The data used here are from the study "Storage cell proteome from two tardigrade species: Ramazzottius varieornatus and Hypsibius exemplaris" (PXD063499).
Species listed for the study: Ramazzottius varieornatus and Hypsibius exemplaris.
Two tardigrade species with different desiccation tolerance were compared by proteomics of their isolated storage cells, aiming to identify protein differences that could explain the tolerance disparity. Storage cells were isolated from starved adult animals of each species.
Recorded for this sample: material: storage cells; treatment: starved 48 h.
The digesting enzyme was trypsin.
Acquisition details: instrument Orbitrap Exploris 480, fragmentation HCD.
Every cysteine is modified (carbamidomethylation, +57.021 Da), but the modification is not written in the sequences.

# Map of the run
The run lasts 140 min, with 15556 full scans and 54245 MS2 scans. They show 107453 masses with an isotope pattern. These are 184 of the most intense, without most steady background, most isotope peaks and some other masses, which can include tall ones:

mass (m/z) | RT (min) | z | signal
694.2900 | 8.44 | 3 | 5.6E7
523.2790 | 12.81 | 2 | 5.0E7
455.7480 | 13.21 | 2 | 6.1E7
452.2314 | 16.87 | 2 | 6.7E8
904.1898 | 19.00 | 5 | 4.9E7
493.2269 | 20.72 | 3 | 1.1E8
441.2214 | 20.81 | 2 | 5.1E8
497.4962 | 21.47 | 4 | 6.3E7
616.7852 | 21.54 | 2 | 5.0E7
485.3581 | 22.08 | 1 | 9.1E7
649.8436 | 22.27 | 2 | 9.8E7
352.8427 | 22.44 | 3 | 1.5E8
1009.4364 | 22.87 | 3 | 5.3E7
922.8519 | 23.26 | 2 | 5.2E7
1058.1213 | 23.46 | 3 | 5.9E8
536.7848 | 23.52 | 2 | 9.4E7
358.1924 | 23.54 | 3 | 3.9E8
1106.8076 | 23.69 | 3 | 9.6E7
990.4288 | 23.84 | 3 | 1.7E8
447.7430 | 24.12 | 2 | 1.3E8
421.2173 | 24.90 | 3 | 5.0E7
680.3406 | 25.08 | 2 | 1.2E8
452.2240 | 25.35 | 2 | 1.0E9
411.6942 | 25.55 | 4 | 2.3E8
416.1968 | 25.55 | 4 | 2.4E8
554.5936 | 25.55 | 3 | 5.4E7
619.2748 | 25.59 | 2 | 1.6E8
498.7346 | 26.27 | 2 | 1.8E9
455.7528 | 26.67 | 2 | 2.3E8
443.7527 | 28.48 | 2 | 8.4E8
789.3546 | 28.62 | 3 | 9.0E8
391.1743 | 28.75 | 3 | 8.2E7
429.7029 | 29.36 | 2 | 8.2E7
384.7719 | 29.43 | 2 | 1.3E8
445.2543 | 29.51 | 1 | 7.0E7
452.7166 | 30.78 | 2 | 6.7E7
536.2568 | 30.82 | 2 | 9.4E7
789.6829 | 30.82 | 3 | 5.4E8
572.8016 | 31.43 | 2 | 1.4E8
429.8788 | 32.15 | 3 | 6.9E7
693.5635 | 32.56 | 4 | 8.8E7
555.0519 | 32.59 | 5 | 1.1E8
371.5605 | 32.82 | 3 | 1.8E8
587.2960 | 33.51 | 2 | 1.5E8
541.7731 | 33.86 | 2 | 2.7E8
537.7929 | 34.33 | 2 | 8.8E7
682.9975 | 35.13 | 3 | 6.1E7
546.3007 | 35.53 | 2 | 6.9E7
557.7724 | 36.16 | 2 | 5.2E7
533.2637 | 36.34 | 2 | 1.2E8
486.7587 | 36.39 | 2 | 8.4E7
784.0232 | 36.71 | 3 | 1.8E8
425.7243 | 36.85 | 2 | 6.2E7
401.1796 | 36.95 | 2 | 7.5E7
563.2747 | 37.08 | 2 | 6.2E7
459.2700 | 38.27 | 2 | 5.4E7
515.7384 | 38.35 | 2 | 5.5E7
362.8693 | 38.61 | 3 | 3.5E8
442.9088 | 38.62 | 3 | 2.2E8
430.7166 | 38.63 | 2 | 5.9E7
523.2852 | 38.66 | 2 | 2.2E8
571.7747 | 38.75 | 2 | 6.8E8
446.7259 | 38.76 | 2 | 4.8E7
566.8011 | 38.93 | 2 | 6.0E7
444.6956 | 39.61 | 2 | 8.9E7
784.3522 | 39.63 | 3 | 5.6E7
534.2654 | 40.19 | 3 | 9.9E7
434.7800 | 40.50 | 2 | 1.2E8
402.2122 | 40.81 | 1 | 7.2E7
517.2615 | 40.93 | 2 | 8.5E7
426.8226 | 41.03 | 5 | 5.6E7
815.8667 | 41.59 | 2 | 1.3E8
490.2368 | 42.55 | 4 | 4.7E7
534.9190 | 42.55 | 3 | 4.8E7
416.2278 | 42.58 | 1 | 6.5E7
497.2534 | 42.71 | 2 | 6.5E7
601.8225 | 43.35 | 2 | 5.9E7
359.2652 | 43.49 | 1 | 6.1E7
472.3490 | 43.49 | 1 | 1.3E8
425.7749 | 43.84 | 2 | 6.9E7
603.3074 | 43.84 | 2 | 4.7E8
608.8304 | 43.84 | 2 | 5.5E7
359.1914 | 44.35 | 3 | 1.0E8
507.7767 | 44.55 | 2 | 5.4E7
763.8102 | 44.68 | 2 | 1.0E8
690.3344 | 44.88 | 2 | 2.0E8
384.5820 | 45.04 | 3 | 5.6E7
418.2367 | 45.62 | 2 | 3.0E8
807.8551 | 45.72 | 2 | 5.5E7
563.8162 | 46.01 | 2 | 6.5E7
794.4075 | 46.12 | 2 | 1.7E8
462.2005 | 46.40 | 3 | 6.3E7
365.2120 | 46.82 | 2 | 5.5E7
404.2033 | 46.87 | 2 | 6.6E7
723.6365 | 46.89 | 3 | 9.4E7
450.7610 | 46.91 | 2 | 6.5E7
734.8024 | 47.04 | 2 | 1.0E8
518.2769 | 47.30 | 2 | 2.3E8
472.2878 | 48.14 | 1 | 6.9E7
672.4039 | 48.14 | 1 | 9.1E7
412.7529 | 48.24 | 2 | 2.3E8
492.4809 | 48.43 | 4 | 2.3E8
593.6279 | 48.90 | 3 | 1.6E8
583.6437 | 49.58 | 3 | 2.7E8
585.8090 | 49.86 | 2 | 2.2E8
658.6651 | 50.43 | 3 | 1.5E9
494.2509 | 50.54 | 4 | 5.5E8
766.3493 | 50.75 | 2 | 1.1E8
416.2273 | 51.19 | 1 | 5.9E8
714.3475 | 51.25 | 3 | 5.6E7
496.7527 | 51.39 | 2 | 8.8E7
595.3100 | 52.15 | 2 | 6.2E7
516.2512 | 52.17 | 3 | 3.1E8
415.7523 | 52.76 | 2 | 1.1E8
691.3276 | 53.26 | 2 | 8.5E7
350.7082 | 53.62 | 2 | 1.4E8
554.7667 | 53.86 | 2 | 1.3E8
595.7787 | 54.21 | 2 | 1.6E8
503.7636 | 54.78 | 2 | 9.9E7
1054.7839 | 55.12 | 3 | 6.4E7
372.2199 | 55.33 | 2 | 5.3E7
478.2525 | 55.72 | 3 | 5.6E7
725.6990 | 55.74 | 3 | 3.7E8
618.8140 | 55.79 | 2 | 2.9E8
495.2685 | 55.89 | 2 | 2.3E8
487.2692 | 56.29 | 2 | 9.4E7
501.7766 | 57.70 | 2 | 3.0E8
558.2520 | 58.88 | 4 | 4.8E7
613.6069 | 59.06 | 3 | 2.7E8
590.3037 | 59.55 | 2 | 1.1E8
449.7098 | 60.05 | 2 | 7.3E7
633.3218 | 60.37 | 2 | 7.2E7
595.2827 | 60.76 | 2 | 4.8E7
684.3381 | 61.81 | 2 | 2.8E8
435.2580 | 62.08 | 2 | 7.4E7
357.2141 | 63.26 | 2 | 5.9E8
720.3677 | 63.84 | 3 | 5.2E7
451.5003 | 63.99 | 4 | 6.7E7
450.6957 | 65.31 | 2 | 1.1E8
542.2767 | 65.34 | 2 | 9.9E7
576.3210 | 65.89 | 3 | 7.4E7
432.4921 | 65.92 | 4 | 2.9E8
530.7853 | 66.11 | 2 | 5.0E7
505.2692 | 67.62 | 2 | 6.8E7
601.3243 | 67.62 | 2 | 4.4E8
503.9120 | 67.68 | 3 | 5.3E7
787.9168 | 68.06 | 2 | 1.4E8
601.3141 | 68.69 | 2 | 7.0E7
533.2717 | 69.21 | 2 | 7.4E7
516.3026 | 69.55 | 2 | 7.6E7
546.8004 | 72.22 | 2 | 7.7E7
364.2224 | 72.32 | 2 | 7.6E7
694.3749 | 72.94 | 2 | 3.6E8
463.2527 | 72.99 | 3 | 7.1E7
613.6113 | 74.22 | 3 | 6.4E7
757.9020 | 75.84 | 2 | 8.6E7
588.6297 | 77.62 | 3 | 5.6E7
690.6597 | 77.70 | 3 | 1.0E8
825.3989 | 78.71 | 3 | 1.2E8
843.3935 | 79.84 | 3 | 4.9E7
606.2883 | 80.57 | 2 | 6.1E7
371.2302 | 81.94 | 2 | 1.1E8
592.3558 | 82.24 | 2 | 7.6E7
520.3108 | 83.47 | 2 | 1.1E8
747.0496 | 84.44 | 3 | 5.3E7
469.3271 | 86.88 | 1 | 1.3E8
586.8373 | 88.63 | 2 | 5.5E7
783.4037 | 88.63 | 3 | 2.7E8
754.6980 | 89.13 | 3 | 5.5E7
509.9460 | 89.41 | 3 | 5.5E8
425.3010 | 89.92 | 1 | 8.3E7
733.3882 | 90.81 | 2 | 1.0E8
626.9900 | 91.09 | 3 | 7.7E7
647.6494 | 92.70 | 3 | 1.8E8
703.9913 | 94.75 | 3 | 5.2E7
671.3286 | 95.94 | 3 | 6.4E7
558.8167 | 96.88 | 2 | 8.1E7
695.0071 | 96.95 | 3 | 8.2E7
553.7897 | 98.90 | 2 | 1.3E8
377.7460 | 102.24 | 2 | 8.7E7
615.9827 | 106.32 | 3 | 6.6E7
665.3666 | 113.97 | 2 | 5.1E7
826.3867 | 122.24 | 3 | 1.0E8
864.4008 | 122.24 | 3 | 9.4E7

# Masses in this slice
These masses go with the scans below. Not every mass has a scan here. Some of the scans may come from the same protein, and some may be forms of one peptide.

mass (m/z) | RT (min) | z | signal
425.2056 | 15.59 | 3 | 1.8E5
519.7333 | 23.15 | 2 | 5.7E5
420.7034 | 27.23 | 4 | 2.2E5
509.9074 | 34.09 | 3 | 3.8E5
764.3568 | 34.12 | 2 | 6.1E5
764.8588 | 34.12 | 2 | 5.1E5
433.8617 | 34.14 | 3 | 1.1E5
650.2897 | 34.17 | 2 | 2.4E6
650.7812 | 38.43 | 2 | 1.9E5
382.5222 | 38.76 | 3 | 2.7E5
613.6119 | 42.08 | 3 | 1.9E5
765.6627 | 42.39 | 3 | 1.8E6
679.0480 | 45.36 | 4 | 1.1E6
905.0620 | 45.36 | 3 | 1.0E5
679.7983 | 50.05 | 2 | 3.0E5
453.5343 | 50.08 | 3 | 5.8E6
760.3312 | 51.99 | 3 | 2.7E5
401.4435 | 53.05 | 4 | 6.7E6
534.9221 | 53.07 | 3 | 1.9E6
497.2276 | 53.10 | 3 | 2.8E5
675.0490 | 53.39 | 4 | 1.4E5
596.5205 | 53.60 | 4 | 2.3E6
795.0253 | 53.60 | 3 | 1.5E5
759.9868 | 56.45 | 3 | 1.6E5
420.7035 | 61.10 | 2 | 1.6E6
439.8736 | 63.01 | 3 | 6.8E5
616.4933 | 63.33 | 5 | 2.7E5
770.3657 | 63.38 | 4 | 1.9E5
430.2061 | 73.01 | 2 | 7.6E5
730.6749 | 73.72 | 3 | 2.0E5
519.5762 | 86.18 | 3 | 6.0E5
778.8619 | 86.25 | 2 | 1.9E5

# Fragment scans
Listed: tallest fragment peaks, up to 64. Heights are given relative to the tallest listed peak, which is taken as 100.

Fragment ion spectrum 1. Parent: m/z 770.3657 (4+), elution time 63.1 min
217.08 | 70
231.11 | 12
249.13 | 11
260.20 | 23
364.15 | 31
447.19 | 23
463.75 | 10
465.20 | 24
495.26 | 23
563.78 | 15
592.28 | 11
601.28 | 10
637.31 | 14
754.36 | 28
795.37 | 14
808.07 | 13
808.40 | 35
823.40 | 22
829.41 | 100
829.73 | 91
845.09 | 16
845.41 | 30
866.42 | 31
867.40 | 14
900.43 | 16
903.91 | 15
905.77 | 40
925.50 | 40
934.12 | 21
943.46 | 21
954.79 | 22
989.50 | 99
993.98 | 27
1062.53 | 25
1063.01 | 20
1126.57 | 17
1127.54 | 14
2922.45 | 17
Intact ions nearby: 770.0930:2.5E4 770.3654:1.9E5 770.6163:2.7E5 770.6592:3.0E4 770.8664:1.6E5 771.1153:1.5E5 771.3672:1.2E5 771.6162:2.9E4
Ion assignments: 260.20 -> y2 +IK, 989.50 -> y8, 495.26 -> y8²⁺, 1126.57 -> y9 +H, 563.78 -> y9²⁺, 637.31 -> y10²⁺ +F, 943.46 -> y16²⁺, 993.98 -> y17²⁺ +T, 1062.53 -> y18²⁺ +H, 754.36 -> y19³⁺ +H, 829.41 -> y21³⁺ +PQ, 905.77 -> y23³⁺ +TQ, 954.79 -> y24³⁺ +F, 217.08 -> b2 +TD, 364.15 -> b3 +F, 465.20 -> b4 +T, 925.50 -> y8-CH4SO, 447.19 -> b4-H2O, 601.28 -> internal PQHHT
Sequences that fit:
* TDFTQPQHHTANANLEFHPELM[Oxidation]NEIK (0.90)

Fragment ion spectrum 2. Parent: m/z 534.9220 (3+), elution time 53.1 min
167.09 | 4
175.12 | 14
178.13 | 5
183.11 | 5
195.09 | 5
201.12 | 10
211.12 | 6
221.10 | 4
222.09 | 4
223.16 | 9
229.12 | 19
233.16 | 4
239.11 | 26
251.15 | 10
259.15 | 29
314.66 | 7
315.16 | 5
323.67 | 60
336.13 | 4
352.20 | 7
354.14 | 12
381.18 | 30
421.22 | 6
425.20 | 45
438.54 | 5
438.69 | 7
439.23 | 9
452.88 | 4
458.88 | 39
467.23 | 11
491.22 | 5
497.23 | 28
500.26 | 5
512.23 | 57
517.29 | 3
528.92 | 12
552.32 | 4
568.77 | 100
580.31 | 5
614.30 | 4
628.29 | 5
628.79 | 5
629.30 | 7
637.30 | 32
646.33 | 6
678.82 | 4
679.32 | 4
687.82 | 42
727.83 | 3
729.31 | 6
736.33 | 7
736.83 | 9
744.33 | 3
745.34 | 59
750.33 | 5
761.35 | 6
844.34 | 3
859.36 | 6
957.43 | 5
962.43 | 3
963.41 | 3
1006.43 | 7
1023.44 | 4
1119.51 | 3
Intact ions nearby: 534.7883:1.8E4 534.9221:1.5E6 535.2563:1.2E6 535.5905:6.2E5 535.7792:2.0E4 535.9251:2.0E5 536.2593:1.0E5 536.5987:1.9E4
Ion assignments: 175.12 -> y1 +R, 517.29 -> y4 +GRE, 259.15 -> y4²⁺, 646.33 -> y5 +E, 323.67 -> y5²⁺, 761.35 -> y6 +D, 381.18 -> y6²⁺, 438.69 -> y7²⁺ +D, 1023.44 -> y8 +F, 512.23 -> y8²⁺, 568.77 -> y9²⁺ +L, 637.30 -> y10²⁺ +H, 425.20 -> y10³⁺, 687.82 -> y11²⁺ +T, 458.88 -> y11³⁺, 745.34 -> y12²⁺ +D, 497.23 -> y12³⁺, 229.12 -> b2 +ID, 467.23 -> b4 +TH, 580.31 -> b5 +L, 957.43 -> b8 +FDD, 500.26 -> y4-NH3, 629.30 -> y5-NH3, 314.66 -> y5-H2O²⁺, 744.33 -> y6-NH3, 859.36 -> y7-NH3, 1006.43 -> y8-NH3, 1119.51 -> y9-NH3, 628.29 -> y10-H2O²⁺, 628.79 -> y10-NH3²⁺, 678.82 -> y11-H2O²⁺, 736.33 -> y12-H2O²⁺, 736.83 -> y12-NH3²⁺, 201.12 -> a2, 439.23 -> a4, 552.32 -> a5, 528.92 -> prec-H2O³⁺, 211.12 -> internal TH-CO, 221.10 -> internal TH-H2O, 223.16 -> internal HL-CO, 239.11 -> internal TH, 251.15 -> internal HL, 336.13 -> internal DTH-H2O, 352.20 -> internal THL, 354.14 -> internal DTH, 679.32 -> y11-H2O²⁺ 13C
Sequences that fit:
* IDTHLFDDEGRER (0.99)

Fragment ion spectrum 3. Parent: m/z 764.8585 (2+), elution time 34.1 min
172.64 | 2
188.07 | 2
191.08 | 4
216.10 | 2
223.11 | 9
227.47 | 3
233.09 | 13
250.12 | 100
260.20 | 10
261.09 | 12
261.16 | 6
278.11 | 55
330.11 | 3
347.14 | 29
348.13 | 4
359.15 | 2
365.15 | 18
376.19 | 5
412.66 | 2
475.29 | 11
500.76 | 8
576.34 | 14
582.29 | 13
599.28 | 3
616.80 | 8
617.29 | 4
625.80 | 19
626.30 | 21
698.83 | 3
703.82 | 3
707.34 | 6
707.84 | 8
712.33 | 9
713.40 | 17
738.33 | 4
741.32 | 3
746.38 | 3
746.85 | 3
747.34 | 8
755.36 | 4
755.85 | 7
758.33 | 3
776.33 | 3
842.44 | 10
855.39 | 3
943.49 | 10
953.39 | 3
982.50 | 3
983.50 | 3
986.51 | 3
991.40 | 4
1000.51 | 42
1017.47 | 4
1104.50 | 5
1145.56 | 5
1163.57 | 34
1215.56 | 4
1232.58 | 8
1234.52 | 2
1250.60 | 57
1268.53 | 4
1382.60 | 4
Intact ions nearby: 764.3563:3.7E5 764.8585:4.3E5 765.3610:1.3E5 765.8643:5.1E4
Ion assignments: 260.20 -> y2 +LK, 475.29 -> y4 +SQ, 576.34 -> y5 +T, 713.40 -> y6 +H, 842.44 -> y7 +E, 943.49 -> y8 +T, 1000.51 -> y9 +G, 500.76 -> y9²⁺, 1163.57 -> y10 +Y, 582.29 -> y10²⁺, 1250.60 -> y11 +S, 625.80 -> y11²⁺, 707.34 -> y12²⁺ +Y, 278.11 -> b2 +NY, 365.15 -> b3 +S, 1268.53 -> b11, 982.50 -> y9-H2O, 983.50 -> y9-NH3, 1145.56 -> y10-H2O, 1232.58 -> y11-H2O, 616.80 -> y11-H2O²⁺, 617.29 -> y11-NH3²⁺, 698.83 -> y12-NH3²⁺, 261.09 -> b2-NH3, 347.14 -> b3-H2O, 250.12 -> a2, 755.36 -> prec-H2O²⁺, 755.85 -> prec-NH3²⁺, 626.30 -> y11²⁺ 13C, 707.84 -> y12²⁺ 13C
Sequences that fit:
* NYSYGTEHTSQLK as its M+1 isotope (0.99)

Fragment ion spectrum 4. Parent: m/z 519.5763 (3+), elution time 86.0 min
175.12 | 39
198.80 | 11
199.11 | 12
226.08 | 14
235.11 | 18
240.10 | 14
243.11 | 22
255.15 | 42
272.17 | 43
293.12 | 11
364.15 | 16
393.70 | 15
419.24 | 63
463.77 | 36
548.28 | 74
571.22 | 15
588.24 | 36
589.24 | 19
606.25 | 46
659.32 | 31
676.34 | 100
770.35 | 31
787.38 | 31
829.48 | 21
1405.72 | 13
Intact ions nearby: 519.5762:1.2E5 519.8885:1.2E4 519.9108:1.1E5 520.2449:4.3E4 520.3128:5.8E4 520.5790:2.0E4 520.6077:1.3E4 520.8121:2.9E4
Ion assignments: 175.12 -> y1 +R, 272.17 -> y2 +P, 419.24 -> y3 +F, 548.28 -> y4 +E, 676.34 -> y5 +Q, 243.11 -> b2 +QN, 606.25 -> b5 +TFD, 255.15 -> y2-NH3, 659.32 -> y5-NH3, 787.38 -> y6-NH3, 226.08 -> b2-NH3, 588.24 -> b5-H2O, 364.15 -> internal TFD
Sequences that fit:
* QNTFDFQQEFPR (0.99)

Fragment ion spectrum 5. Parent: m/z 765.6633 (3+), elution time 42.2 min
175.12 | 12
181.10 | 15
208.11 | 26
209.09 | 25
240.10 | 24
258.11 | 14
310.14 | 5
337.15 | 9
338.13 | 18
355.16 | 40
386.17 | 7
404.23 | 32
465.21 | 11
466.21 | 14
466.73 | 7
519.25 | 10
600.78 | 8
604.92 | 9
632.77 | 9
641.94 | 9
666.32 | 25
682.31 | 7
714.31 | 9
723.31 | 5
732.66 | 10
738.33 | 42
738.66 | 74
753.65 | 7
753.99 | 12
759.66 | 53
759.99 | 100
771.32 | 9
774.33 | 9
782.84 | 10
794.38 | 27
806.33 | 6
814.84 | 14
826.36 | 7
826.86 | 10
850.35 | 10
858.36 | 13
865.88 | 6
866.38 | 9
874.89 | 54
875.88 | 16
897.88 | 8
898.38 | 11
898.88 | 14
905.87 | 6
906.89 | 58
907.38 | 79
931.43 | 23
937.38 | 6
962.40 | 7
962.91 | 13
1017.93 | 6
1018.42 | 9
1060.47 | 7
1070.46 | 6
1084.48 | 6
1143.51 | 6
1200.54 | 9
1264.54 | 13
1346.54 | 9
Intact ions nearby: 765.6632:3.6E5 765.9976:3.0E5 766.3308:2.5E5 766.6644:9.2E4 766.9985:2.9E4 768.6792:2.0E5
Ion assignments: 175.12 -> y1 +R, 404.23 -> y3 +TQ, 519.25 -> y4 +D, 666.32 -> y5 +F, 794.38 -> y6 +Q, 931.43 -> y7 +H, 1060.47 -> y8 +E, 1264.54 -> y10 +GM[Oxidation], 632.77 -> y10²⁺, 714.31 -> y11²⁺ +Y, 771.32 -> y12²⁺ +N, 814.84 -> y13²⁺ +S, 858.36 -> y14²⁺ +S, 906.89 -> y15²⁺ +P, 355.16 -> b3 +QPE, 1143.51 -> y9-CH4SO, 1200.54 -> y10-CH4SO, 600.78 -> y10-CH4SO²⁺, 782.84 -> y13-CH4SO²⁺, 826.36 -> y14-CH4SO²⁺, 874.89 -> y15-CH4SO²⁺, 897.88 -> y15-H2O²⁺, 962.40 -> y16-NH3²⁺, 208.11 -> b2-H2O, 209.09 -> b2-NH3, 337.15 -> b3-H2O, 338.13 -> b3-NH3, 465.21 -> b4-H2O, 1070.46 -> b10-H2O, 1346.54 -> b12-H2O, 806.33 -> b14-H2O²⁺, 937.38 -> b16-H2O²⁺, 759.66 -> prec-H2O³⁺, 759.99 -> prec-NH3³⁺, 240.10 -> internal EQ-H2O, 258.11 -> internal EQ, 386.17 -> internal PSSN, 826.86 -> y14-CH4SO²⁺ 13C, 898.38 -> y15-H2O²⁺ 13C, 898.88 -> y15-H2O²⁺ 13C2, 907.38 -> y15²⁺ 13C
Sequences that fit:
* QPEQPSSNYGM[Oxidation]EHQFDTQR (0.99)

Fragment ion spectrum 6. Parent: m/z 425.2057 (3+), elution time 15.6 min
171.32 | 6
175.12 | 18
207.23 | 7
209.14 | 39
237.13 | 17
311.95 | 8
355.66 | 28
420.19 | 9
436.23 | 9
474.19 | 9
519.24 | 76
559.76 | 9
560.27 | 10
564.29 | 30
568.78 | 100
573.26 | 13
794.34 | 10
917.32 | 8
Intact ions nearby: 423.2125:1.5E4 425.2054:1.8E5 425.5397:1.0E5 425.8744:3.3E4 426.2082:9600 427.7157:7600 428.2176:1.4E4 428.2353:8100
Ion assignments: 175.12 -> y1 +R, 436.23 -> y3 +FN, 564.29 -> y4 +Q, 794.34 -> y6 +DD, 519.24 -> y8²⁺ +SR, 568.78 -> y9²⁺ +V, 237.13 -> b2 +HV, 355.66 -> b6²⁺, 560.27 -> y9-NH3²⁺, 209.14 -> a2, 474.19 -> internal SRDD
Sequences that fit:
* HVSRDDQFNR (0.99)

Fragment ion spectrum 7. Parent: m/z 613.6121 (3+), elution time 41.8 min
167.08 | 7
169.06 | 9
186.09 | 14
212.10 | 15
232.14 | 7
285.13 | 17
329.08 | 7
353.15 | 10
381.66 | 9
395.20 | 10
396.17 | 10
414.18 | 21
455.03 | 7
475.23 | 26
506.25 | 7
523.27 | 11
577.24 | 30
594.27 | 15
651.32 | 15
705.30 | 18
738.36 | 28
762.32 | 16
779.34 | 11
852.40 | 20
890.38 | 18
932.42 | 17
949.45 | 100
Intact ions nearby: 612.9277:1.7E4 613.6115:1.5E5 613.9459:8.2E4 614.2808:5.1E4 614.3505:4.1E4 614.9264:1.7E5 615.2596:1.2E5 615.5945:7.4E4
Ion assignments: 232.14 -> y2 +GR, 395.20 -> y3 +Y, 523.27 -> y4 +Q, 651.32 -> y5 +Q, 738.36 -> y6 +S, 852.40 -> y7 +N, 949.45 -> y8 +P, 475.23 -> y8²⁺, 285.13 -> b2 +HF, 414.18 -> b3 +E, 577.24 -> b4 +Y, 705.30 -> b5 +Q, 353.15 -> b5²⁺, 762.32 -> b6 +G, 381.66 -> b6²⁺, 890.38 -> b7 +Q, 932.42 -> y8-NH3, 396.17 -> b3-H2O, 186.09 -> internal QG, 212.10 -> internal PN
Sequences that fit:
* HFEYQGQPNSQQYGR (0.99)

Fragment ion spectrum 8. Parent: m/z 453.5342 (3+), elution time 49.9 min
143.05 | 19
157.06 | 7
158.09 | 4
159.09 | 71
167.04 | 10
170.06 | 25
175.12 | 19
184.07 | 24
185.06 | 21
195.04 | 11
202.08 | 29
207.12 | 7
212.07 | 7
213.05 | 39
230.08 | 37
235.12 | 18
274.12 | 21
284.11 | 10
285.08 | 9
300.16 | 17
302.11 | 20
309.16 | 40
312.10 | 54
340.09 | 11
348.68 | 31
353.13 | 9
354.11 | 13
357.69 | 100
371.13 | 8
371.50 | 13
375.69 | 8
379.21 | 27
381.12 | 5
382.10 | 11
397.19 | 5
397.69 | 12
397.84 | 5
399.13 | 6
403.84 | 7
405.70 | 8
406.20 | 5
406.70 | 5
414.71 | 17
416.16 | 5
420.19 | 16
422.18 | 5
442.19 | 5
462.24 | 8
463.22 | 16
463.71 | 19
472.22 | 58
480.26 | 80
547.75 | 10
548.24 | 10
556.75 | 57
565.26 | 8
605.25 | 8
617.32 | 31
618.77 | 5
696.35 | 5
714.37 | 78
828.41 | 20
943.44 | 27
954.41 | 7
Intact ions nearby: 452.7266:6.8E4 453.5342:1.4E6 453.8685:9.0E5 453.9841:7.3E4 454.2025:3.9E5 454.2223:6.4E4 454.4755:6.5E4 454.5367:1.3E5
Ion assignments: 175.12 -> y1 +R, 379.21 -> y3 +GF, 480.26 -> y4 +T, 617.32 -> y5 +H, 309.16 -> y5²⁺, 714.37 -> y6 +P, 357.69 -> y6²⁺, 828.41 -> y7 +N, 414.71 -> y7²⁺, 943.44 -> y8 +D, 472.22 -> y8²⁺, 565.26 -> y9²⁺ +W, 230.08 -> b2 +ND, 416.16 -> b3 +W, 158.09 -> y1-NH3, 462.24 -> y4-H2O, 300.16 -> y5-H2O²⁺, 696.35 -> y6-H2O, 348.68 -> y6-H2O²⁺, 405.70 -> y7-H2O²⁺, 406.20 -> y7-NH3²⁺, 463.22 -> y8-H2O²⁺, 463.71 -> y8-NH3²⁺, 556.75 -> y9-NH3²⁺, 212.07 -> b2-H2O, 213.05 -> b2-NH3, 399.13 -> b3-NH3, 202.08 -> a2, 207.12 -> internal PH-CO, 235.12 -> internal PH, 274.12 -> internal DW-CO, 302.11 -> internal DW, 159.09 -> imm W
Sequences that fit:
* NDWDNPHTGFR (0.99)

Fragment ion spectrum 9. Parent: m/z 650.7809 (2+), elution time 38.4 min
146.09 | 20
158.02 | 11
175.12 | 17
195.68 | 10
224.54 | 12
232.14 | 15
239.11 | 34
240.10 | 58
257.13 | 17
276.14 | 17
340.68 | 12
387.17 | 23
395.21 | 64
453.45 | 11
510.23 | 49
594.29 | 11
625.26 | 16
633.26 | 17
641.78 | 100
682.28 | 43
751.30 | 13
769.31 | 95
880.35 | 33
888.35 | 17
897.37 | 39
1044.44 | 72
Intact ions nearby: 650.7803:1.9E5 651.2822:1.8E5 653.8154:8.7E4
Ion assignments: 175.12 -> y1 +R, 232.14 -> y2 +G, 395.21 -> y3 +Y, 510.23 -> y4 +D, 625.26 -> y5 +N[Deamidated], 682.28 -> y6 +G, 769.31 -> y7 +S, 897.37 -> y8 +Q, 1044.44 -> y9 +F, 257.13 -> b2 +QQ, 751.30 -> y7-H2O, 880.35 -> y8-NH3, 239.11 -> b2-H2O, 240.10 -> b2-NH3, 387.17 -> b3-NH3, 888.35 -> b8-H2O, 641.78 -> prec-H2O²⁺, 276.14 -> internal QF
Sequences that fit:
* QQFQSGN[Deamidated]DYGR (0.99)

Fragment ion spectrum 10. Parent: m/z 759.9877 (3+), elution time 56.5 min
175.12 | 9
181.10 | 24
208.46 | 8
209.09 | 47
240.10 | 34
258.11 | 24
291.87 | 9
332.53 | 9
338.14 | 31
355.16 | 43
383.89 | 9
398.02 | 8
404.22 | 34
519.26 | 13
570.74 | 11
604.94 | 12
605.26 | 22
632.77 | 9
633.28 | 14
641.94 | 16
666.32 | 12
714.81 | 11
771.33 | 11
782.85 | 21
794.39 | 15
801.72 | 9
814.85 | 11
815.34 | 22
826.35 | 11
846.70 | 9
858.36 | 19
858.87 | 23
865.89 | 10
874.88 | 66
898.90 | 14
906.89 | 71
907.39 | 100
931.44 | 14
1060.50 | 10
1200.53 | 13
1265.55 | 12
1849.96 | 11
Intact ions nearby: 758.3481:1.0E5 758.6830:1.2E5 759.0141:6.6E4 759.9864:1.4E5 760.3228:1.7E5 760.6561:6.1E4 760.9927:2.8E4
Against scan 5, the neutral mass is about 17.03 Da lighter. Recurring here: scan 5's y5, y6, y7, y10²⁺, y12²⁺, y13²⁺, y14²⁺ and y15²⁺. Moved by the same mass: scan 5's b3 to 338.14.
Ion assignments: 175.12 -> y1 +R, 404.22 -> y3 +TQ, 519.26 -> y4 +D, 666.32 -> y5 +F, 794.39 -> y6 +Q, 931.44 -> y7 +H, 1060.50 -> y8 +E, 632.77 -> y10²⁺ +GM[Oxidation], 771.33 -> y12²⁺ +NY, 814.85 -> y13²⁺ +S, 858.36 -> y14²⁺ +S, 906.89 -> y15²⁺ +P, 209.09 -> b2 +[Gln->pyro-Glu]-QP, 338.14 -> b3 +E, 782.85 -> y13-CH4SO²⁺, 181.10 -> a2, 355.16 -> internal PEQ, 633.28 -> y10²⁺ 13C, 858.87 -> y14²⁺ 13C, 907.39 -> y15²⁺ 13C
Sequences that fit:
* [Gln->pyro-Glu]-QPEQPSSNYGM[Oxidation]EHQFDTQR (0.99)

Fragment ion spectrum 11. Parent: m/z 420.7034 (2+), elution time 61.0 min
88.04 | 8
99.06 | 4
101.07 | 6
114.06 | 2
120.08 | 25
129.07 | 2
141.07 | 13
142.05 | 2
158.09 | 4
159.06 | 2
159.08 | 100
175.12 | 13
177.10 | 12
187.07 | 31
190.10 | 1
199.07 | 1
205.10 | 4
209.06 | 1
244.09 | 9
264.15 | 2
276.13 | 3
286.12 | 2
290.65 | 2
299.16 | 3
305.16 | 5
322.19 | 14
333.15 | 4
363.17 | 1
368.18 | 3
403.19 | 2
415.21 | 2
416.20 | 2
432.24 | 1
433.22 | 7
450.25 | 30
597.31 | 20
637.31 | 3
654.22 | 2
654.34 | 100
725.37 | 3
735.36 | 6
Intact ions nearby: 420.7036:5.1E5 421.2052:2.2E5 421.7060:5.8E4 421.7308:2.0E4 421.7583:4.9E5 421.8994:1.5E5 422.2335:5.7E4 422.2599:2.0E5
Ion assignments: 175.12 -> y1 +R, 322.19 -> y2 +F, 450.25 -> y3 +Q, 597.31 -> y4 +F, 299.16 -> y4²⁺, 654.34 -> y5 +G, 725.37 -> y6 +A, 187.07 -> b2 +DA, 244.09 -> b3 +G, 158.09 -> y1-NH3, 305.16 -> y2-NH3, 432.24 -> y3-H2O, 433.22 -> y3-NH3, 290.65 -> y4-NH3²⁺, 637.31 -> y5-NH3, 88.04 -> a1, 159.08 -> a2, 129.07 -> internal AG, 177.10 -> internal GF-CO, 205.10 -> internal GF, 276.13 -> internal FQ, 333.15 -> internal GFQ, 101.07 -> imm Q, 120.08 -> imm F
Sequences that fit:
* DAGFQFR (0.99)

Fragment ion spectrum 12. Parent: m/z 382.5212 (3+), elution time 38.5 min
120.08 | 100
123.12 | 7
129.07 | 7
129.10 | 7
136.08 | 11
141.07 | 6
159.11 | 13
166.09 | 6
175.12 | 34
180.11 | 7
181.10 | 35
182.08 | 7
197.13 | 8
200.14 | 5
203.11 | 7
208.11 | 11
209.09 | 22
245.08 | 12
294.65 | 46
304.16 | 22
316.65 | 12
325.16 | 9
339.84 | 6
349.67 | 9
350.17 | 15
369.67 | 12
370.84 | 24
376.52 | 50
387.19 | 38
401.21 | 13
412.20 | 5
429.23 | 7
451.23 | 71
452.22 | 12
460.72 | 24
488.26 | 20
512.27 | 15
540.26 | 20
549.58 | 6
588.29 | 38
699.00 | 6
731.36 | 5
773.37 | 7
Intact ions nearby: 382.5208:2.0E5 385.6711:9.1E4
Ion assignments: 175.12 -> y1 +R, 304.16 -> y2 +E, 451.23 -> y3 +F, 588.29 -> y4 +H, 294.65 -> y4²⁺, 773.37 -> y6 +GQ, 387.19 -> y6²⁺, 460.72 -> y7²⁺ +F, 339.84 -> y8³⁺ +P, 349.67 -> y5-H2O²⁺, 350.17 -> y5-NH3²⁺, 208.11 -> b2-H2O, 209.09 -> b2-NH3, 412.20 -> b4-H2O, 540.26 -> b5-H2O, 376.52 -> prec-H2O³⁺, 120.08 -> imm F
Sequences that fit:
* QPFGQHFER (0.99)

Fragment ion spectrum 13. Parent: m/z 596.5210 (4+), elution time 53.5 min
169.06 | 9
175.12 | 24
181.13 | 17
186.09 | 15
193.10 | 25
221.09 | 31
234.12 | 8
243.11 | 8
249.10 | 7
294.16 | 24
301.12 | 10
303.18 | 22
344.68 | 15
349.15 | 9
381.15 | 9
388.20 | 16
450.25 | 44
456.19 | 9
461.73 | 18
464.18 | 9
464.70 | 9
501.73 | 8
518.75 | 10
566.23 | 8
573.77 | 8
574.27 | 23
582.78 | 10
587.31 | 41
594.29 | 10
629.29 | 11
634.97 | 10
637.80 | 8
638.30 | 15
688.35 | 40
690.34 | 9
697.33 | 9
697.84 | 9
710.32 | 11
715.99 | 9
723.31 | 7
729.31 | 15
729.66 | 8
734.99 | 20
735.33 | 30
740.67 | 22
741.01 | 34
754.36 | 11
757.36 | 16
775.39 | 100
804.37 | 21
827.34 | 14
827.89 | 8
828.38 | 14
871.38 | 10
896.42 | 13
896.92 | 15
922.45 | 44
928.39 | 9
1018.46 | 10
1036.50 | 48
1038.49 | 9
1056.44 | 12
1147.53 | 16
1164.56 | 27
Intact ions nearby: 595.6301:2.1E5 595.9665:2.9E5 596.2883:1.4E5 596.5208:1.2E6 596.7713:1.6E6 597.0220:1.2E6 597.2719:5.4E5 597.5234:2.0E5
Ion assignments: 175.12 -> y1 +R, 303.18 -> y2 +Q, 450.25 -> y3 +F, 587.31 -> y4 +H, 294.16 -> y4²⁺, 688.35 -> y5 +T, 344.68 -> y5²⁺, 775.39 -> y6 +S, 388.20 -> y6²⁺, 922.45 -> y7 +F, 461.73 -> y7²⁺, 1036.50 -> y8 +N, 518.75 -> y8²⁺, 1164.56 -> y9 +Q, 582.78 -> y9²⁺, 697.33 -> y11²⁺ +TQ, 754.36 -> y12²⁺ +N, 827.89 -> y13²⁺ +F, 896.42 -> y14²⁺ +H, 740.67 -> y18³⁺, 221.09 -> b2 +YG, 349.15 -> b3 +Q, 1147.53 -> y9-NH3, 573.77 -> y9-H2O²⁺, 574.27 -> y9-NH3²⁺, 637.80 -> y10-H2O²⁺, 638.30 -> y10-NH3²⁺, 193.10 -> a2, 186.09 -> internal GQ, 243.11 -> internal QN, 301.12 -> internal GQD, 381.15 -> internal DQH, 697.84 -> y11²⁺ 13C, 741.01 -> y18³⁺ 13C
Sequences that fit:
* YGQDQHFNTQQNFSTHFQR (0.99)

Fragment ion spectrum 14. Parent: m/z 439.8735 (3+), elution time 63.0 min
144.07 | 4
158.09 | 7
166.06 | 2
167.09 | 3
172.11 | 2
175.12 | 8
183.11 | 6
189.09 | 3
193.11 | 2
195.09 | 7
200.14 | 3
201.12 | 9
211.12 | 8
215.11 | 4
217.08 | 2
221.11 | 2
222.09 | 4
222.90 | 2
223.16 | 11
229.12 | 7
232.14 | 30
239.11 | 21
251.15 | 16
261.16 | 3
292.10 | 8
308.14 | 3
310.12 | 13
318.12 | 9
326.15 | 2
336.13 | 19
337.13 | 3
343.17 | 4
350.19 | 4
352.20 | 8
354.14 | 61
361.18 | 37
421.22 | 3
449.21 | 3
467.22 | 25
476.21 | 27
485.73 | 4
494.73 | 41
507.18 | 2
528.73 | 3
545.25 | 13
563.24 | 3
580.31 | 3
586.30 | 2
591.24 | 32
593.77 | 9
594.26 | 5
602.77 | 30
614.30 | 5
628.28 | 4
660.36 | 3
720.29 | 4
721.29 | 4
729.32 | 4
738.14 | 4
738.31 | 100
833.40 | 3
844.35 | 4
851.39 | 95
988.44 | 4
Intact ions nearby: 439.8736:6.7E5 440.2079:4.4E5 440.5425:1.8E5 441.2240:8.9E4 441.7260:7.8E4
Compared with scan 2, the neutral mass is about 285.15 Da lighter. Shared peaks include scan 2's b2, b4, b5 and y1. Shifted by that mass, divided by the ion's charge: that scan's y4 to 232.14 (y2 here), y5 to 361.18 (y3 here), y6 to 476.21 (y4 here), y8 to 738.31 (y6 here), y10²⁺ to 494.73 (y8²⁺ here).
Ion assignments: 175.12 -> y1 +R, 232.14 -> y2 +G, 361.18 -> y3 +E, 476.21 -> y4 +D, 591.24 -> y5 +D, 738.31 -> y6 +F, 851.39 -> y7 +L, 988.44 -> y8 +H, 494.73 -> y8²⁺, 545.25 -> y9²⁺ +T, 602.77 -> y10²⁺ +D, 229.12 -> b2 +ID, 467.22 -> b4 +TH, 580.31 -> b5 +L, 158.09 -> y1-NH3, 215.11 -> y2-NH3, 343.17 -> y3-H2O, 485.73 -> y8-H2O²⁺, 449.21 -> b4-H2O, 201.12 -> a2, 189.09 -> internal DT-CO, 211.12 -> internal TH-CO, 217.08 -> internal DT, 221.11 -> internal TH-H2O, 223.16 -> internal HL-CO, 239.11 -> internal TH, 251.15 -> internal HL, 261.16 -> internal LF, 336.13 -> internal DTH-H2O, 352.20 -> internal THL, 354.14 -> internal DTH, 507.18 -> internal FDDE
Sequences that fit:
* IDTHLFDDEGR (0.99)

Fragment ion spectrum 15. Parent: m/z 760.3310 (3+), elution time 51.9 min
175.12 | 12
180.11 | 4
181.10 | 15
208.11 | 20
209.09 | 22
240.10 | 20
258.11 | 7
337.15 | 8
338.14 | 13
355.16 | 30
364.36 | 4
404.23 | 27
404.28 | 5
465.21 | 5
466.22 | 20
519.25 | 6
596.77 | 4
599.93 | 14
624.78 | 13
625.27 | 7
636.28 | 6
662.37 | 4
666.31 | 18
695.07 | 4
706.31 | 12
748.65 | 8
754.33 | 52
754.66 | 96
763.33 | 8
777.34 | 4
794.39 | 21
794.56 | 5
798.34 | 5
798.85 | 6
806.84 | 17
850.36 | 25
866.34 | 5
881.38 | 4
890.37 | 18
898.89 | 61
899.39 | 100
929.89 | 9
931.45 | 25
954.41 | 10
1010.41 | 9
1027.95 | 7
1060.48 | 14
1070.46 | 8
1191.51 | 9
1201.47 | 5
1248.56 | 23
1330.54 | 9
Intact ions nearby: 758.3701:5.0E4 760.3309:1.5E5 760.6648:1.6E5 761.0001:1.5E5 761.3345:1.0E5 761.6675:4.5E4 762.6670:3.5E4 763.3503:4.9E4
Compared with scan 5, this peptide measures about 16.00 Da lighter. The peaks in common include that scan's b3, y1, y3, y4, y5, y6, y7 and y8. Shifted by that mass, divided by the ion's charge: that scan's y10 to 1248.56, y10²⁺ to 624.78, y11²⁺ to 706.31, y12²⁺ to 763.33, y13²⁺ to 806.84.
Ion assignments: 175.12 -> y1 +R, 404.23 -> y3 +TQ, 519.25 -> y4 +D, 666.31 -> y5 +F, 794.39 -> y6 +Q, 931.45 -> y7 +H, 466.22 -> y7²⁺, 1060.48 -> y8 +E, 1191.51 -> y9 +M, 1248.56 -> y10 +G, 624.78 -> y10²⁺, 706.31 -> y11²⁺ +Y, 763.33 -> y12²⁺ +N, 806.84 -> y13²⁺ +S, 850.36 -> y14²⁺ +S, 898.89 -> y15²⁺ +P, 355.16 -> b3 +QPE, 754.33 -> b7, 777.34 -> y6-NH3, 890.37 -> y15-NH3²⁺, 954.41 -> y16-NH3²⁺, 208.11 -> b2-H2O, 209.09 -> b2-NH3, 337.15 -> b3-H2O, 338.14 -> b3-NH3, 465.21 -> b4-H2O, 1070.46 -> b10-H2O, 1330.54 -> b12-H2O, 798.34 -> b14-H2O²⁺, 929.89 -> b16-NH3²⁺, 754.66 -> prec-NH3³⁺, 240.10 -> internal EQ-H2O, 258.11 -> internal EQ, 899.39 -> y15²⁺ 13C
Sequences that fit:
* QPEQPSSNYGMEHQFDTQR (0.99)

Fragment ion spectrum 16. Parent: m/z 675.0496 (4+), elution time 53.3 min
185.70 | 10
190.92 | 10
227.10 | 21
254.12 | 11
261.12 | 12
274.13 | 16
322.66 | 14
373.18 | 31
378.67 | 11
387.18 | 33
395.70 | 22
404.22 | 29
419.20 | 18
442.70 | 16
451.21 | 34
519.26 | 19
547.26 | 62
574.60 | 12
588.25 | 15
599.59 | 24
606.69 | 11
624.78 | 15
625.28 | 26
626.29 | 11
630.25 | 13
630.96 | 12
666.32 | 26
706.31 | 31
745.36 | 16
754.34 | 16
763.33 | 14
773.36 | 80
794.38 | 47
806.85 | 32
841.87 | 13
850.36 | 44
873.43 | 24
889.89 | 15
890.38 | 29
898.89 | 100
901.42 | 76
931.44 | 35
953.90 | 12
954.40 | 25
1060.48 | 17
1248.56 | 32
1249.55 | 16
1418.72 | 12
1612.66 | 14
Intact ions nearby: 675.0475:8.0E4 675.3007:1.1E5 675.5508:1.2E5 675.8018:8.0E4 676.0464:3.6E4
Against scan 15, the neutral mass is about 418.20 Da heavier. Shared peaks include that scan's y8, y10, y10²⁺, y11²⁺, y12²⁺, y13²⁺, y14²⁺ and y15²⁺. Shifted by that mass: that scan's b3 to 773.36 (b6 here).
Ion assignments: 404.22 -> y3 +TQR, 519.26 -> y4 +D, 666.32 -> y5 +F, 794.38 -> y6 +Q, 931.44 -> y7 +H, 1060.48 -> y8 +E, 1248.56 -> y10 +GM, 624.78 -> y10²⁺, 706.31 -> y11²⁺ +Y, 763.33 -> y12²⁺ +N, 1612.66 -> y13 +S, 806.85 -> y13²⁺, 850.36 -> y14²⁺ +S, 898.89 -> y15²⁺ +P, 599.59 -> y15³⁺, 419.20 -> b3 +FDR, 547.26 -> b4 +Q, 274.13 -> b4²⁺, 322.66 -> b5²⁺ +P, 773.36 -> b6 +E, 387.18 -> b6²⁺, 901.42 -> b7 +Q, 451.21 -> b7²⁺, 889.89 -> y15-H2O²⁺, 890.38 -> y15-NH3²⁺, 953.90 -> y16-H2O²⁺, 954.40 -> y16-NH3²⁺, 378.67 -> b6-NH3²⁺, 442.70 -> b7-NH3²⁺, 227.10 -> internal PE
Sequences that fit:
* FDRQPEQPSSNYGMEHQFDTQR (0.99)

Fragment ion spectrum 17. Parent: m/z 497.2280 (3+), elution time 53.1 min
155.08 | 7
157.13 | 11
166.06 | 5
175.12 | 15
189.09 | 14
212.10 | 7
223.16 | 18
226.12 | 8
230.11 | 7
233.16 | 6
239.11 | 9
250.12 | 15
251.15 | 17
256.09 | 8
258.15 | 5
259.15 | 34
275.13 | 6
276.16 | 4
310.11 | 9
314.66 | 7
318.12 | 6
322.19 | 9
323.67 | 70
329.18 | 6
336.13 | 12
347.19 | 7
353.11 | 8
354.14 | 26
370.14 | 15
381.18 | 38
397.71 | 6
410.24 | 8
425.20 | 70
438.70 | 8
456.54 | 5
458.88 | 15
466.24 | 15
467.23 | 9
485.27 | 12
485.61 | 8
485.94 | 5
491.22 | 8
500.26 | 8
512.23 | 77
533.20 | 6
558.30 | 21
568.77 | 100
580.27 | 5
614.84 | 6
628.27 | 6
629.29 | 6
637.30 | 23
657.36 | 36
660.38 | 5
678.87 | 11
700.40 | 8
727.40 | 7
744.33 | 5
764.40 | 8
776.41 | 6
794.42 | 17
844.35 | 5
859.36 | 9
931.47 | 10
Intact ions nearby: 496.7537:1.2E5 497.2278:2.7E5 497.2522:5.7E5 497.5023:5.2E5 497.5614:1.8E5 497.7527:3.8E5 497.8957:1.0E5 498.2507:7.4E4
Compared with scan 2, this peptide measures about 113.08 Da lighter. The two peak together, so the shorter may have broken off the longer in the ion source. The peaks in common include scan 2's y5²⁺, y6²⁺, y7²⁺, y8²⁺, y9²⁺, y10²⁺, y10³⁺ and y11³⁺. Moved by the same mass: that scan's b4 to 354.14 (b3 here), b5 to 467.23 (b4 here), b8 to 844.35 (b7 here).
Ion assignments: 175.12 -> y1 +R, 259.15 -> y4²⁺ +GRE, 323.67 -> y5²⁺ +E, 381.18 -> y6²⁺ +D, 438.70 -> y7²⁺ +D, 512.23 -> y8²⁺ +F, 568.77 -> y9²⁺ +L, 637.30 -> y10²⁺ +H, 425.20 -> y10³⁺, 458.88 -> y11³⁺ +T, 354.14 -> b3 +DTH, 467.23 -> b4 +L, 844.35 -> b7 +FDD, 500.26 -> y4-NH3, 314.66 -> y5-H2O²⁺, 744.33 -> y6-NH3, 859.36 -> y7-NH3, 336.13 -> b3-H2O, 189.09 -> a2, 491.22 -> prec-H2O³⁺, 223.16 -> internal HL-CO, 239.11 -> internal TH, 251.15 -> internal HL
Sequences that fit:
* DTHLFDDEGRER (0.99)

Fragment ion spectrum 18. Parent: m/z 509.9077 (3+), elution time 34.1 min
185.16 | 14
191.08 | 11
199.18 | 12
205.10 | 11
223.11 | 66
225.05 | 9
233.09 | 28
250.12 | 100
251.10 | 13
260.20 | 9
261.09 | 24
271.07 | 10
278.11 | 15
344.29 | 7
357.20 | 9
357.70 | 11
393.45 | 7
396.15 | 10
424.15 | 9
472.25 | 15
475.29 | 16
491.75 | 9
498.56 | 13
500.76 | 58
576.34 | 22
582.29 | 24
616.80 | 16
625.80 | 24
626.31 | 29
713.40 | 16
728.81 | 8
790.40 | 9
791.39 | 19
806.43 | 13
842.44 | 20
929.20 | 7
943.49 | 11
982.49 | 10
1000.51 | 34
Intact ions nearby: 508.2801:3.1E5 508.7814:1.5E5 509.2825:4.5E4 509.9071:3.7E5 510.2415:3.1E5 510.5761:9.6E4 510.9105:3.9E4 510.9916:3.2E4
Ion assignments: 260.20 -> y2 +LK, 475.29 -> y4 +SQ, 576.34 -> y5 +T, 713.40 -> y6 +H, 357.20 -> y6²⁺, 842.44 -> y7 +E, 943.49 -> y8 +T, 472.25 -> y8²⁺, 1000.51 -> y9 +G, 500.76 -> y9²⁺, 582.29 -> y10²⁺ +Y, 625.80 -> y11²⁺ +S, 278.11 -> b2 +NY, 982.49 -> y9-H2O, 491.75 -> y9-H2O²⁺, 616.80 -> y11-H2O²⁺, 261.09 -> b2-NH3, 250.12 -> a2, 626.31 -> y11²⁺ 13C
Sequences that fit:
* NYSYGTEHTSQLK (0.99)

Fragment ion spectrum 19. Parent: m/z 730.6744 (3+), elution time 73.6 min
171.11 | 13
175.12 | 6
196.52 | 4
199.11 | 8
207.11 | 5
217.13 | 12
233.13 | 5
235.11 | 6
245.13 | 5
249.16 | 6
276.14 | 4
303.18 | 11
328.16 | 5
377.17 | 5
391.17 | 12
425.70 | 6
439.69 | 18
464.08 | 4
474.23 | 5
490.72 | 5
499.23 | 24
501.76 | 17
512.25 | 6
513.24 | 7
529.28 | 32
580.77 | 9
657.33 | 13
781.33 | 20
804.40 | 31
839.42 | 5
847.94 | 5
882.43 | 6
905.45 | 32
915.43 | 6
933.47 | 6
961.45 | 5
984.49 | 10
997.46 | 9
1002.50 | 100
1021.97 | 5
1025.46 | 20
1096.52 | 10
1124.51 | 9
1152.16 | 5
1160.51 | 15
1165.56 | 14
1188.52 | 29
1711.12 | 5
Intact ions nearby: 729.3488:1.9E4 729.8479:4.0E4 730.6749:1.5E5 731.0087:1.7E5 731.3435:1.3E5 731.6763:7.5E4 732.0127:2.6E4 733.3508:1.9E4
Ion assignments: 175.12 -> y1 +R, 303.18 -> y2 +Q, 529.28 -> y4 +PE, 657.33 -> y5 +Q, 804.40 -> y6 +F, 905.45 -> y7 +T, 1002.50 -> y8 +P, 501.76 -> y8²⁺, 1165.56 -> y9 +Y, 1021.97 -> y16²⁺, 235.11 -> b2 +FS, 781.33 -> b6, 391.17 -> b6²⁺, 439.69 -> b7²⁺ +P, 1025.46 -> b8 +F, 513.24 -> b8²⁺, 1188.52 -> b9 +Y, 512.25 -> y4-NH3, 984.49 -> y8-H2O, 961.45 -> b8-CH4SO, 1124.51 -> b9-CH4SO, 207.11 -> a2, 997.46 -> a8, 1160.51 -> a9, 171.11 -> internal PT-CO, 199.11 -> internal PT, 217.13 -> internal PF-CO, 245.13 -> internal PF, 276.14 -> internal FQ, 474.23 -> internal PTFQ
Sequences that fit:
* FSM[Oxidation]DRQPFYPTFQPEQR (0.99)

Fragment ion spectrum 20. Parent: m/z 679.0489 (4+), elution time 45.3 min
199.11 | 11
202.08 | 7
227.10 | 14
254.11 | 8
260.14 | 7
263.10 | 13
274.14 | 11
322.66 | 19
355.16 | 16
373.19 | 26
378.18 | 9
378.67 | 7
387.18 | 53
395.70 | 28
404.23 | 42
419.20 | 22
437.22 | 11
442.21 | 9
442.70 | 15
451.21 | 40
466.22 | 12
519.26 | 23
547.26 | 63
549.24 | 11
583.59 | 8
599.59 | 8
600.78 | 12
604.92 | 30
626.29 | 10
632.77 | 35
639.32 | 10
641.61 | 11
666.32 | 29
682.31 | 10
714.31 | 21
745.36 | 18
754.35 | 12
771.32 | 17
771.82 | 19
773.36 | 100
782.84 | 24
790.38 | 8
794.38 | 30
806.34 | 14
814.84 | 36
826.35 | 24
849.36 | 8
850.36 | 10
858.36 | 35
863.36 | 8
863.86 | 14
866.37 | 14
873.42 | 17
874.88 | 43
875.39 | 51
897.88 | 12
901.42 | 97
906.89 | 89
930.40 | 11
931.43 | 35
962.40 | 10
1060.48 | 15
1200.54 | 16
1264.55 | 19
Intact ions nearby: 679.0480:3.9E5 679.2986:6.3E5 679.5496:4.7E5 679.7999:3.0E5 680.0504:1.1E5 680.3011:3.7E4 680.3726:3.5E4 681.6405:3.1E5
Relative to scan 16, the neutral mass is about 16.00 Da heavier. Shared peaks include scan 16's b7, b7²⁺, y3, y4, y5, y6, y7 and y8. Shifted by that mass, divided by the ion's charge: scan 16's y10 to 1264.55, y10²⁺ to 632.77, y11²⁺ to 714.31, y12²⁺ to 771.32, y13²⁺ to 814.84.
Ion assignments: 404.23 -> y3 +TQR, 519.26 -> y4 +D, 666.32 -> y5 +F, 794.38 -> y6 +Q, 931.43 -> y7 +H, 466.22 -> y7²⁺, 1060.48 -> y8 +E, 1264.55 -> y10 +GM[Oxidation], 632.77 -> y10²⁺, 714.31 -> y11²⁺ +Y, 771.32 -> y12²⁺ +N, 814.84 -> y13²⁺ +S, 858.36 -> y14²⁺ +S, 906.89 -> y15²⁺ +P, 604.92 -> y15³⁺, 263.10 -> b2 +FD, 419.20 -> b3 +R, 547.26 -> b4 +Q, 274.14 -> b4²⁺, 322.66 -> b5²⁺ +P, 773.36 -> b6 +E, 387.18 -> b6²⁺, 901.42 -> b7 +Q, 451.21 -> b7²⁺, 1200.54 -> y10-CH4SO, 600.78 -> y10-CH4SO²⁺, 682.31 -> y11-CH4SO²⁺, 782.84 -> y13-CH4SO²⁺, 806.34 -> y13-NH3²⁺, 849.36 -> y14-H2O²⁺, 874.88 -> y15-CH4SO²⁺, 897.88 -> y15-H2O²⁺, 962.40 -> y16-NH3²⁺, 378.18 -> b6-H2O²⁺, 378.67 -> b6-NH3²⁺, 442.21 -> b7-H2O²⁺, 442.70 -> b7-NH3²⁺, 873.42 -> a7, 199.11 -> internal PE-CO, 202.08 -> internal SN, 227.10 -> internal PE, 355.16 -> internal QPE, 771.82 -> y12²⁺ 13C, 875.39 -> y15-CH4SO²⁺ 13C
Sequences that fit:
* FDRQPEQPSSNYGM[Oxidation]EHQFDTQR (0.99)

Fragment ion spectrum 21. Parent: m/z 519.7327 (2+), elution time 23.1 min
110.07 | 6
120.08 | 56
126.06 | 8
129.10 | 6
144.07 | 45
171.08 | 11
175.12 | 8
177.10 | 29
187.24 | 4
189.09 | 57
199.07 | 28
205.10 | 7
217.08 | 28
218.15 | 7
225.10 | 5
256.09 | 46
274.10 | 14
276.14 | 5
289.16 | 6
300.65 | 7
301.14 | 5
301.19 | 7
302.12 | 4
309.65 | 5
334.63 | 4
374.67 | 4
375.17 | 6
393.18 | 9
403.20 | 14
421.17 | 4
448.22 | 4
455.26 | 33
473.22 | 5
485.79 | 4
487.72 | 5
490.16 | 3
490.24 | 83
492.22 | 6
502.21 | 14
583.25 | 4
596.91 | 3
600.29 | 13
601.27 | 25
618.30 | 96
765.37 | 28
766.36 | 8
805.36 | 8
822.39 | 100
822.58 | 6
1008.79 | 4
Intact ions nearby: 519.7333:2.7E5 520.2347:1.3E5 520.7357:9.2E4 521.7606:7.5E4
Ion assignments: 175.12 -> y1 +R, 289.16 -> y2 +N, 403.20 -> y3 +N, 490.24 -> y4 +S, 618.30 -> y5 +Q, 309.65 -> y5²⁺, 765.37 -> y6 +F, 822.39 -> y7 +G, 217.08 -> b2 +DT, 274.10 -> b3 +G, 421.17 -> b4 +F, 600.29 -> y5-H2O, 601.27 -> y5-NH3, 300.65 -> y5-H2O²⁺, 374.67 -> y6-NH3²⁺, 805.36 -> y7-NH3, 199.07 -> b2-H2O, 256.09 -> b3-H2O, 189.09 -> a2, 393.18 -> a4, 177.10 -> internal GF-CO, 205.10 -> internal GF, 276.14 -> internal FQ, 120.08 -> imm F
Sequences that fit:
* DTGFQSNNR (0.99)

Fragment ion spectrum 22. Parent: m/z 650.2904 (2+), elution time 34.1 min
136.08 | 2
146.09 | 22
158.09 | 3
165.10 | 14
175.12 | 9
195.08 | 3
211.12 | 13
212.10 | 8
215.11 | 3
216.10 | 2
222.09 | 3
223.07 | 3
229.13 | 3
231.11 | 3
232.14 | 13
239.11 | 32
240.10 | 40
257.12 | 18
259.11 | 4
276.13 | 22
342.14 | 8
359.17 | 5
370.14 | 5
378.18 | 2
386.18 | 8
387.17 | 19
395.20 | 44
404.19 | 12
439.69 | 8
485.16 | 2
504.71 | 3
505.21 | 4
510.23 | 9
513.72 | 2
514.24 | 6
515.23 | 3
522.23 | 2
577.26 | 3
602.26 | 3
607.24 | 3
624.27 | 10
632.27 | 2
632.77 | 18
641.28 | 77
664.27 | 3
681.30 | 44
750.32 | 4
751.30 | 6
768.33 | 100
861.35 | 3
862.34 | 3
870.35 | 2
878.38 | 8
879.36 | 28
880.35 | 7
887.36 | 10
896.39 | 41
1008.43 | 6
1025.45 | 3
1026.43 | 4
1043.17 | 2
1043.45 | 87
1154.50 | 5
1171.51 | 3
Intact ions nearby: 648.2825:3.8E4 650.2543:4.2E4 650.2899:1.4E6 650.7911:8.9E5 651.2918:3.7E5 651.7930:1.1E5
Relative to scan 9, the neutral mass is about 0.98 Da lighter. Shared peaks include scan 9's b2, y1, y2, y3 and y4. Moved by the same mass: that scan's y5 to 624.27, y6 to 681.30, y7 to 768.33, y8 to 896.39, y9 to 1043.45.
Ion assignments: 175.12 -> y1 +R, 232.14 -> y2 +G, 395.20 -> y3 +Y, 510.23 -> y4 +D, 624.27 -> y5 +N, 681.30 -> y6 +G, 768.33 -> y7 +S, 896.39 -> y8 +Q, 1043.45 -> y9 +F, 522.23 -> y9²⁺, 1171.51 -> y10 +Q, 257.12 -> b2 +QQ, 404.19 -> b3 +F, 158.09 -> y1-NH3, 215.11 -> y2-NH3, 378.18 -> y3-NH3, 607.24 -> y5-NH3, 664.27 -> y6-NH3, 750.32 -> y7-H2O, 751.30 -> y7-NH3, 878.38 -> y8-H2O, 879.36 -> y8-NH3, 439.69 -> y8-H2O²⁺, 1025.45 -> y9-H2O, 1026.43 -> y9-NH3, 513.72 -> y9-NH3²⁺, 577.26 -> y10-H2O²⁺, 239.11 -> b2-H2O, 240.10 -> b2-NH3, 386.18 -> b3-H2O, 387.17 -> b3-NH3, 514.24 -> b4-H2O, 602.26 -> b5-NH3, 887.36 -> b8-H2O, 229.13 -> a2, 641.28 -> prec-H2O²⁺, 216.10 -> internal QS, 276.13 -> internal QF, 136.08 -> imm Y
Sequences that fit:
* QQFQSGNDYGR (0.99)

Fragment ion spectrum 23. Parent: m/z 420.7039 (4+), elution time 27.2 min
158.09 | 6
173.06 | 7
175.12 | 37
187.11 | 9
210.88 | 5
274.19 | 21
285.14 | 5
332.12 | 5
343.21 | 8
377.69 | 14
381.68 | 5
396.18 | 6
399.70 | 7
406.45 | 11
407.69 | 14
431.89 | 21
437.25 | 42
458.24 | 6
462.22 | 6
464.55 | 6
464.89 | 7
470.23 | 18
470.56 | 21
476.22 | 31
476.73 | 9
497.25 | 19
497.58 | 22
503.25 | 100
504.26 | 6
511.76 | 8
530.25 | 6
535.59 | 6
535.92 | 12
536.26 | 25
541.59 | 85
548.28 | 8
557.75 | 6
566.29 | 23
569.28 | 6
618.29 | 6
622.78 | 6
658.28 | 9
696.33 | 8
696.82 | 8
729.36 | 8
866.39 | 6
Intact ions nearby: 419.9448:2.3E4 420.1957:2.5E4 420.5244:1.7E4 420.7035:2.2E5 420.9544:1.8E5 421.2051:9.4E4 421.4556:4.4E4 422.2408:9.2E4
Ion assignments: 175.12 -> y1 +R, 274.19 -> y2 +V, 437.25 -> y3 +Y, 566.29 -> y4 +E, 729.36 -> y5 +Y, 511.76 -> y7²⁺ +RH, 569.28 -> y8²⁺ +D, 431.89 -> y9³⁺ +R, 470.23 -> y10³⁺ +D, 503.25 -> y11³⁺ +V, 377.69 -> y11⁴⁺, 541.59 -> y12³⁺ +D, 406.45 -> y12⁴⁺, 173.06 -> b2 +GD, 658.28 -> b6, 407.69 -> b7²⁺ +R, 476.22 -> b8²⁺ +H, 557.75 -> b9²⁺ +Y, 158.09 -> y1-NH3, 548.28 -> y4-H2O, 696.33 -> y10-NH3²⁺, 470.56 -> y10³⁺ 13C
Sequences that fit:
* GDVDRDRHYEYVR (0.99)

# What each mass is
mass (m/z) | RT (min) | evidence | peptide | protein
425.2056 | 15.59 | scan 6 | HVSRDDQFNR | Uncharacterized protein (A0A1D1UES0)
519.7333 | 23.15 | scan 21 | DTGFQSNNR | Uncharacterized protein (A0A1D1UES0)
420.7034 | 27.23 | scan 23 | GDVDRDRHYEYVR | Uncharacterized protein (A0A1D1UES0)
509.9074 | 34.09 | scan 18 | NYSYGTEHTSQLK | Uncharacterized protein (A0A1D1UES0)
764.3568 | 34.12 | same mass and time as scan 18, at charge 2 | NYSYGTEHTSQLK | Uncharacterized protein (A0A1D1UES0)
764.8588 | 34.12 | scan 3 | NYSYGTEHTSQLK as its M+1 isotope | Uncharacterized protein (A0A1D1UES0)
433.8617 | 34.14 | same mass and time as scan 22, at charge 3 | QQFQSGNDYGR | Uncharacterized protein (A0A1D1UES0)
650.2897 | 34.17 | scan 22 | QQFQSGNDYGR | Uncharacterized protein (A0A1D1UES0)
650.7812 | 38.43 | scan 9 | QQFQSGN[Deamidated]DYGR | Uncharacterized protein (A0A1D1UES0)
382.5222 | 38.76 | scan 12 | QPFGQHFER | Uncharacterized protein (A0A1D1UES0)
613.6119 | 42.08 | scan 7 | HFEYQGQPNSQQYGR | Uncharacterized protein (A0A1D1UES0)
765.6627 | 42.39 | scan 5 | QPEQPSSNYGM[Oxidation]EHQFDTQR | Uncharacterized protein (A0A1D1UES0)
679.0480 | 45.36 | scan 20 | FDRQPEQPSSNYGM[Oxidation]EHQFDTQR | Uncharacterized protein (A0A1D1UES0)
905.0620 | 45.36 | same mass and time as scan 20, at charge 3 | FDRQPEQPSSNYGM[Oxidation]EHQFDTQR | Uncharacterized protein (A0A1D1UES0)
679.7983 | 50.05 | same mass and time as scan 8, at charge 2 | NDWDNPHTGFR | Uncharacterized protein (A0A1D1UES0)
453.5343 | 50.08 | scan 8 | NDWDNPHTGFR | Uncharacterized protein (A0A1D1UES0)
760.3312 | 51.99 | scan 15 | QPEQPSSNYGMEHQFDTQR | Uncharacterized protein (A0A1D1UES0)
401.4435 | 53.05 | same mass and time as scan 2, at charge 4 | IDTHLFDDEGRER | Uncharacterized protein (A0A1D1UES0)
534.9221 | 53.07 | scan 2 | IDTHLFDDEGRER | Uncharacterized protein (A0A1D1UES0)
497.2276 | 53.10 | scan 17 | DTHLFDDEGRER | Uncharacterized protein (A0A1D1UES0)
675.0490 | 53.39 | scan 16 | FDRQPEQPSSNYGMEHQFDTQR | Uncharacterized protein (A0A1D1UES0)
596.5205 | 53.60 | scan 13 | YGQDQHFNTQQNFSTHFQR | Uncharacterized protein (A0A1D1UES0)
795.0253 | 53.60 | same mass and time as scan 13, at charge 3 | YGQDQHFNTQQNFSTHFQR | Uncharacterized protein (A0A1D1UES0)
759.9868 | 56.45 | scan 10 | [Gln->pyro-Glu]-QPEQPSSNYGM[Oxidation]EHQFDTQR | Uncharacterized protein (A0A1D1UES0)
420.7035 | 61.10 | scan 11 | DAGFQFR | Uncharacterized protein (A0A1D1UES0)
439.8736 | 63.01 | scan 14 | IDTHLFDDEGR | Uncharacterized protein (A0A1D1UES0)
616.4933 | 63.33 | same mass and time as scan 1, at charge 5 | TDFTQPQHHTANANLEFHPELM[Oxidation]NEIK | Uncharacterized protein (A0A1D1UES0)
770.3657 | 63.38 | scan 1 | TDFTQPQHHTANANLEFHPELM[Oxidation]NEIK | Uncharacterized protein (A0A1D1UES0)
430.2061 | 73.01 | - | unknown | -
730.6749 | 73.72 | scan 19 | FSM[Oxidation]DRQPFYPTFQPEQR | Uncharacterized protein (A0A1D1UES0)
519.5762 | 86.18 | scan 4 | QNTFDFQQEFPR | Uncharacterized protein (A0A1D1UES0)
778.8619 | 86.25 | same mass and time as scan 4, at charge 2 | QNTFDFQQEFPR | Uncharacterized protein (A0A1D1UES0)

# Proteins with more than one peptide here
- Scans 1, 2, 3, 4, 5, 6, 7, 8, 9, 10, 11, 12, 13, 14, 15, 16, 17, 18, 19, 20, 21, 22 and 23: 18 peptides of Uncharacterized protein (RvY_01002-1, A0A1D1UES0). These scans cover residues 256-265, 272-306, 331-381, 425-435, 445-496, 509-517, 547-559 and 619-644 of its 1037 residues.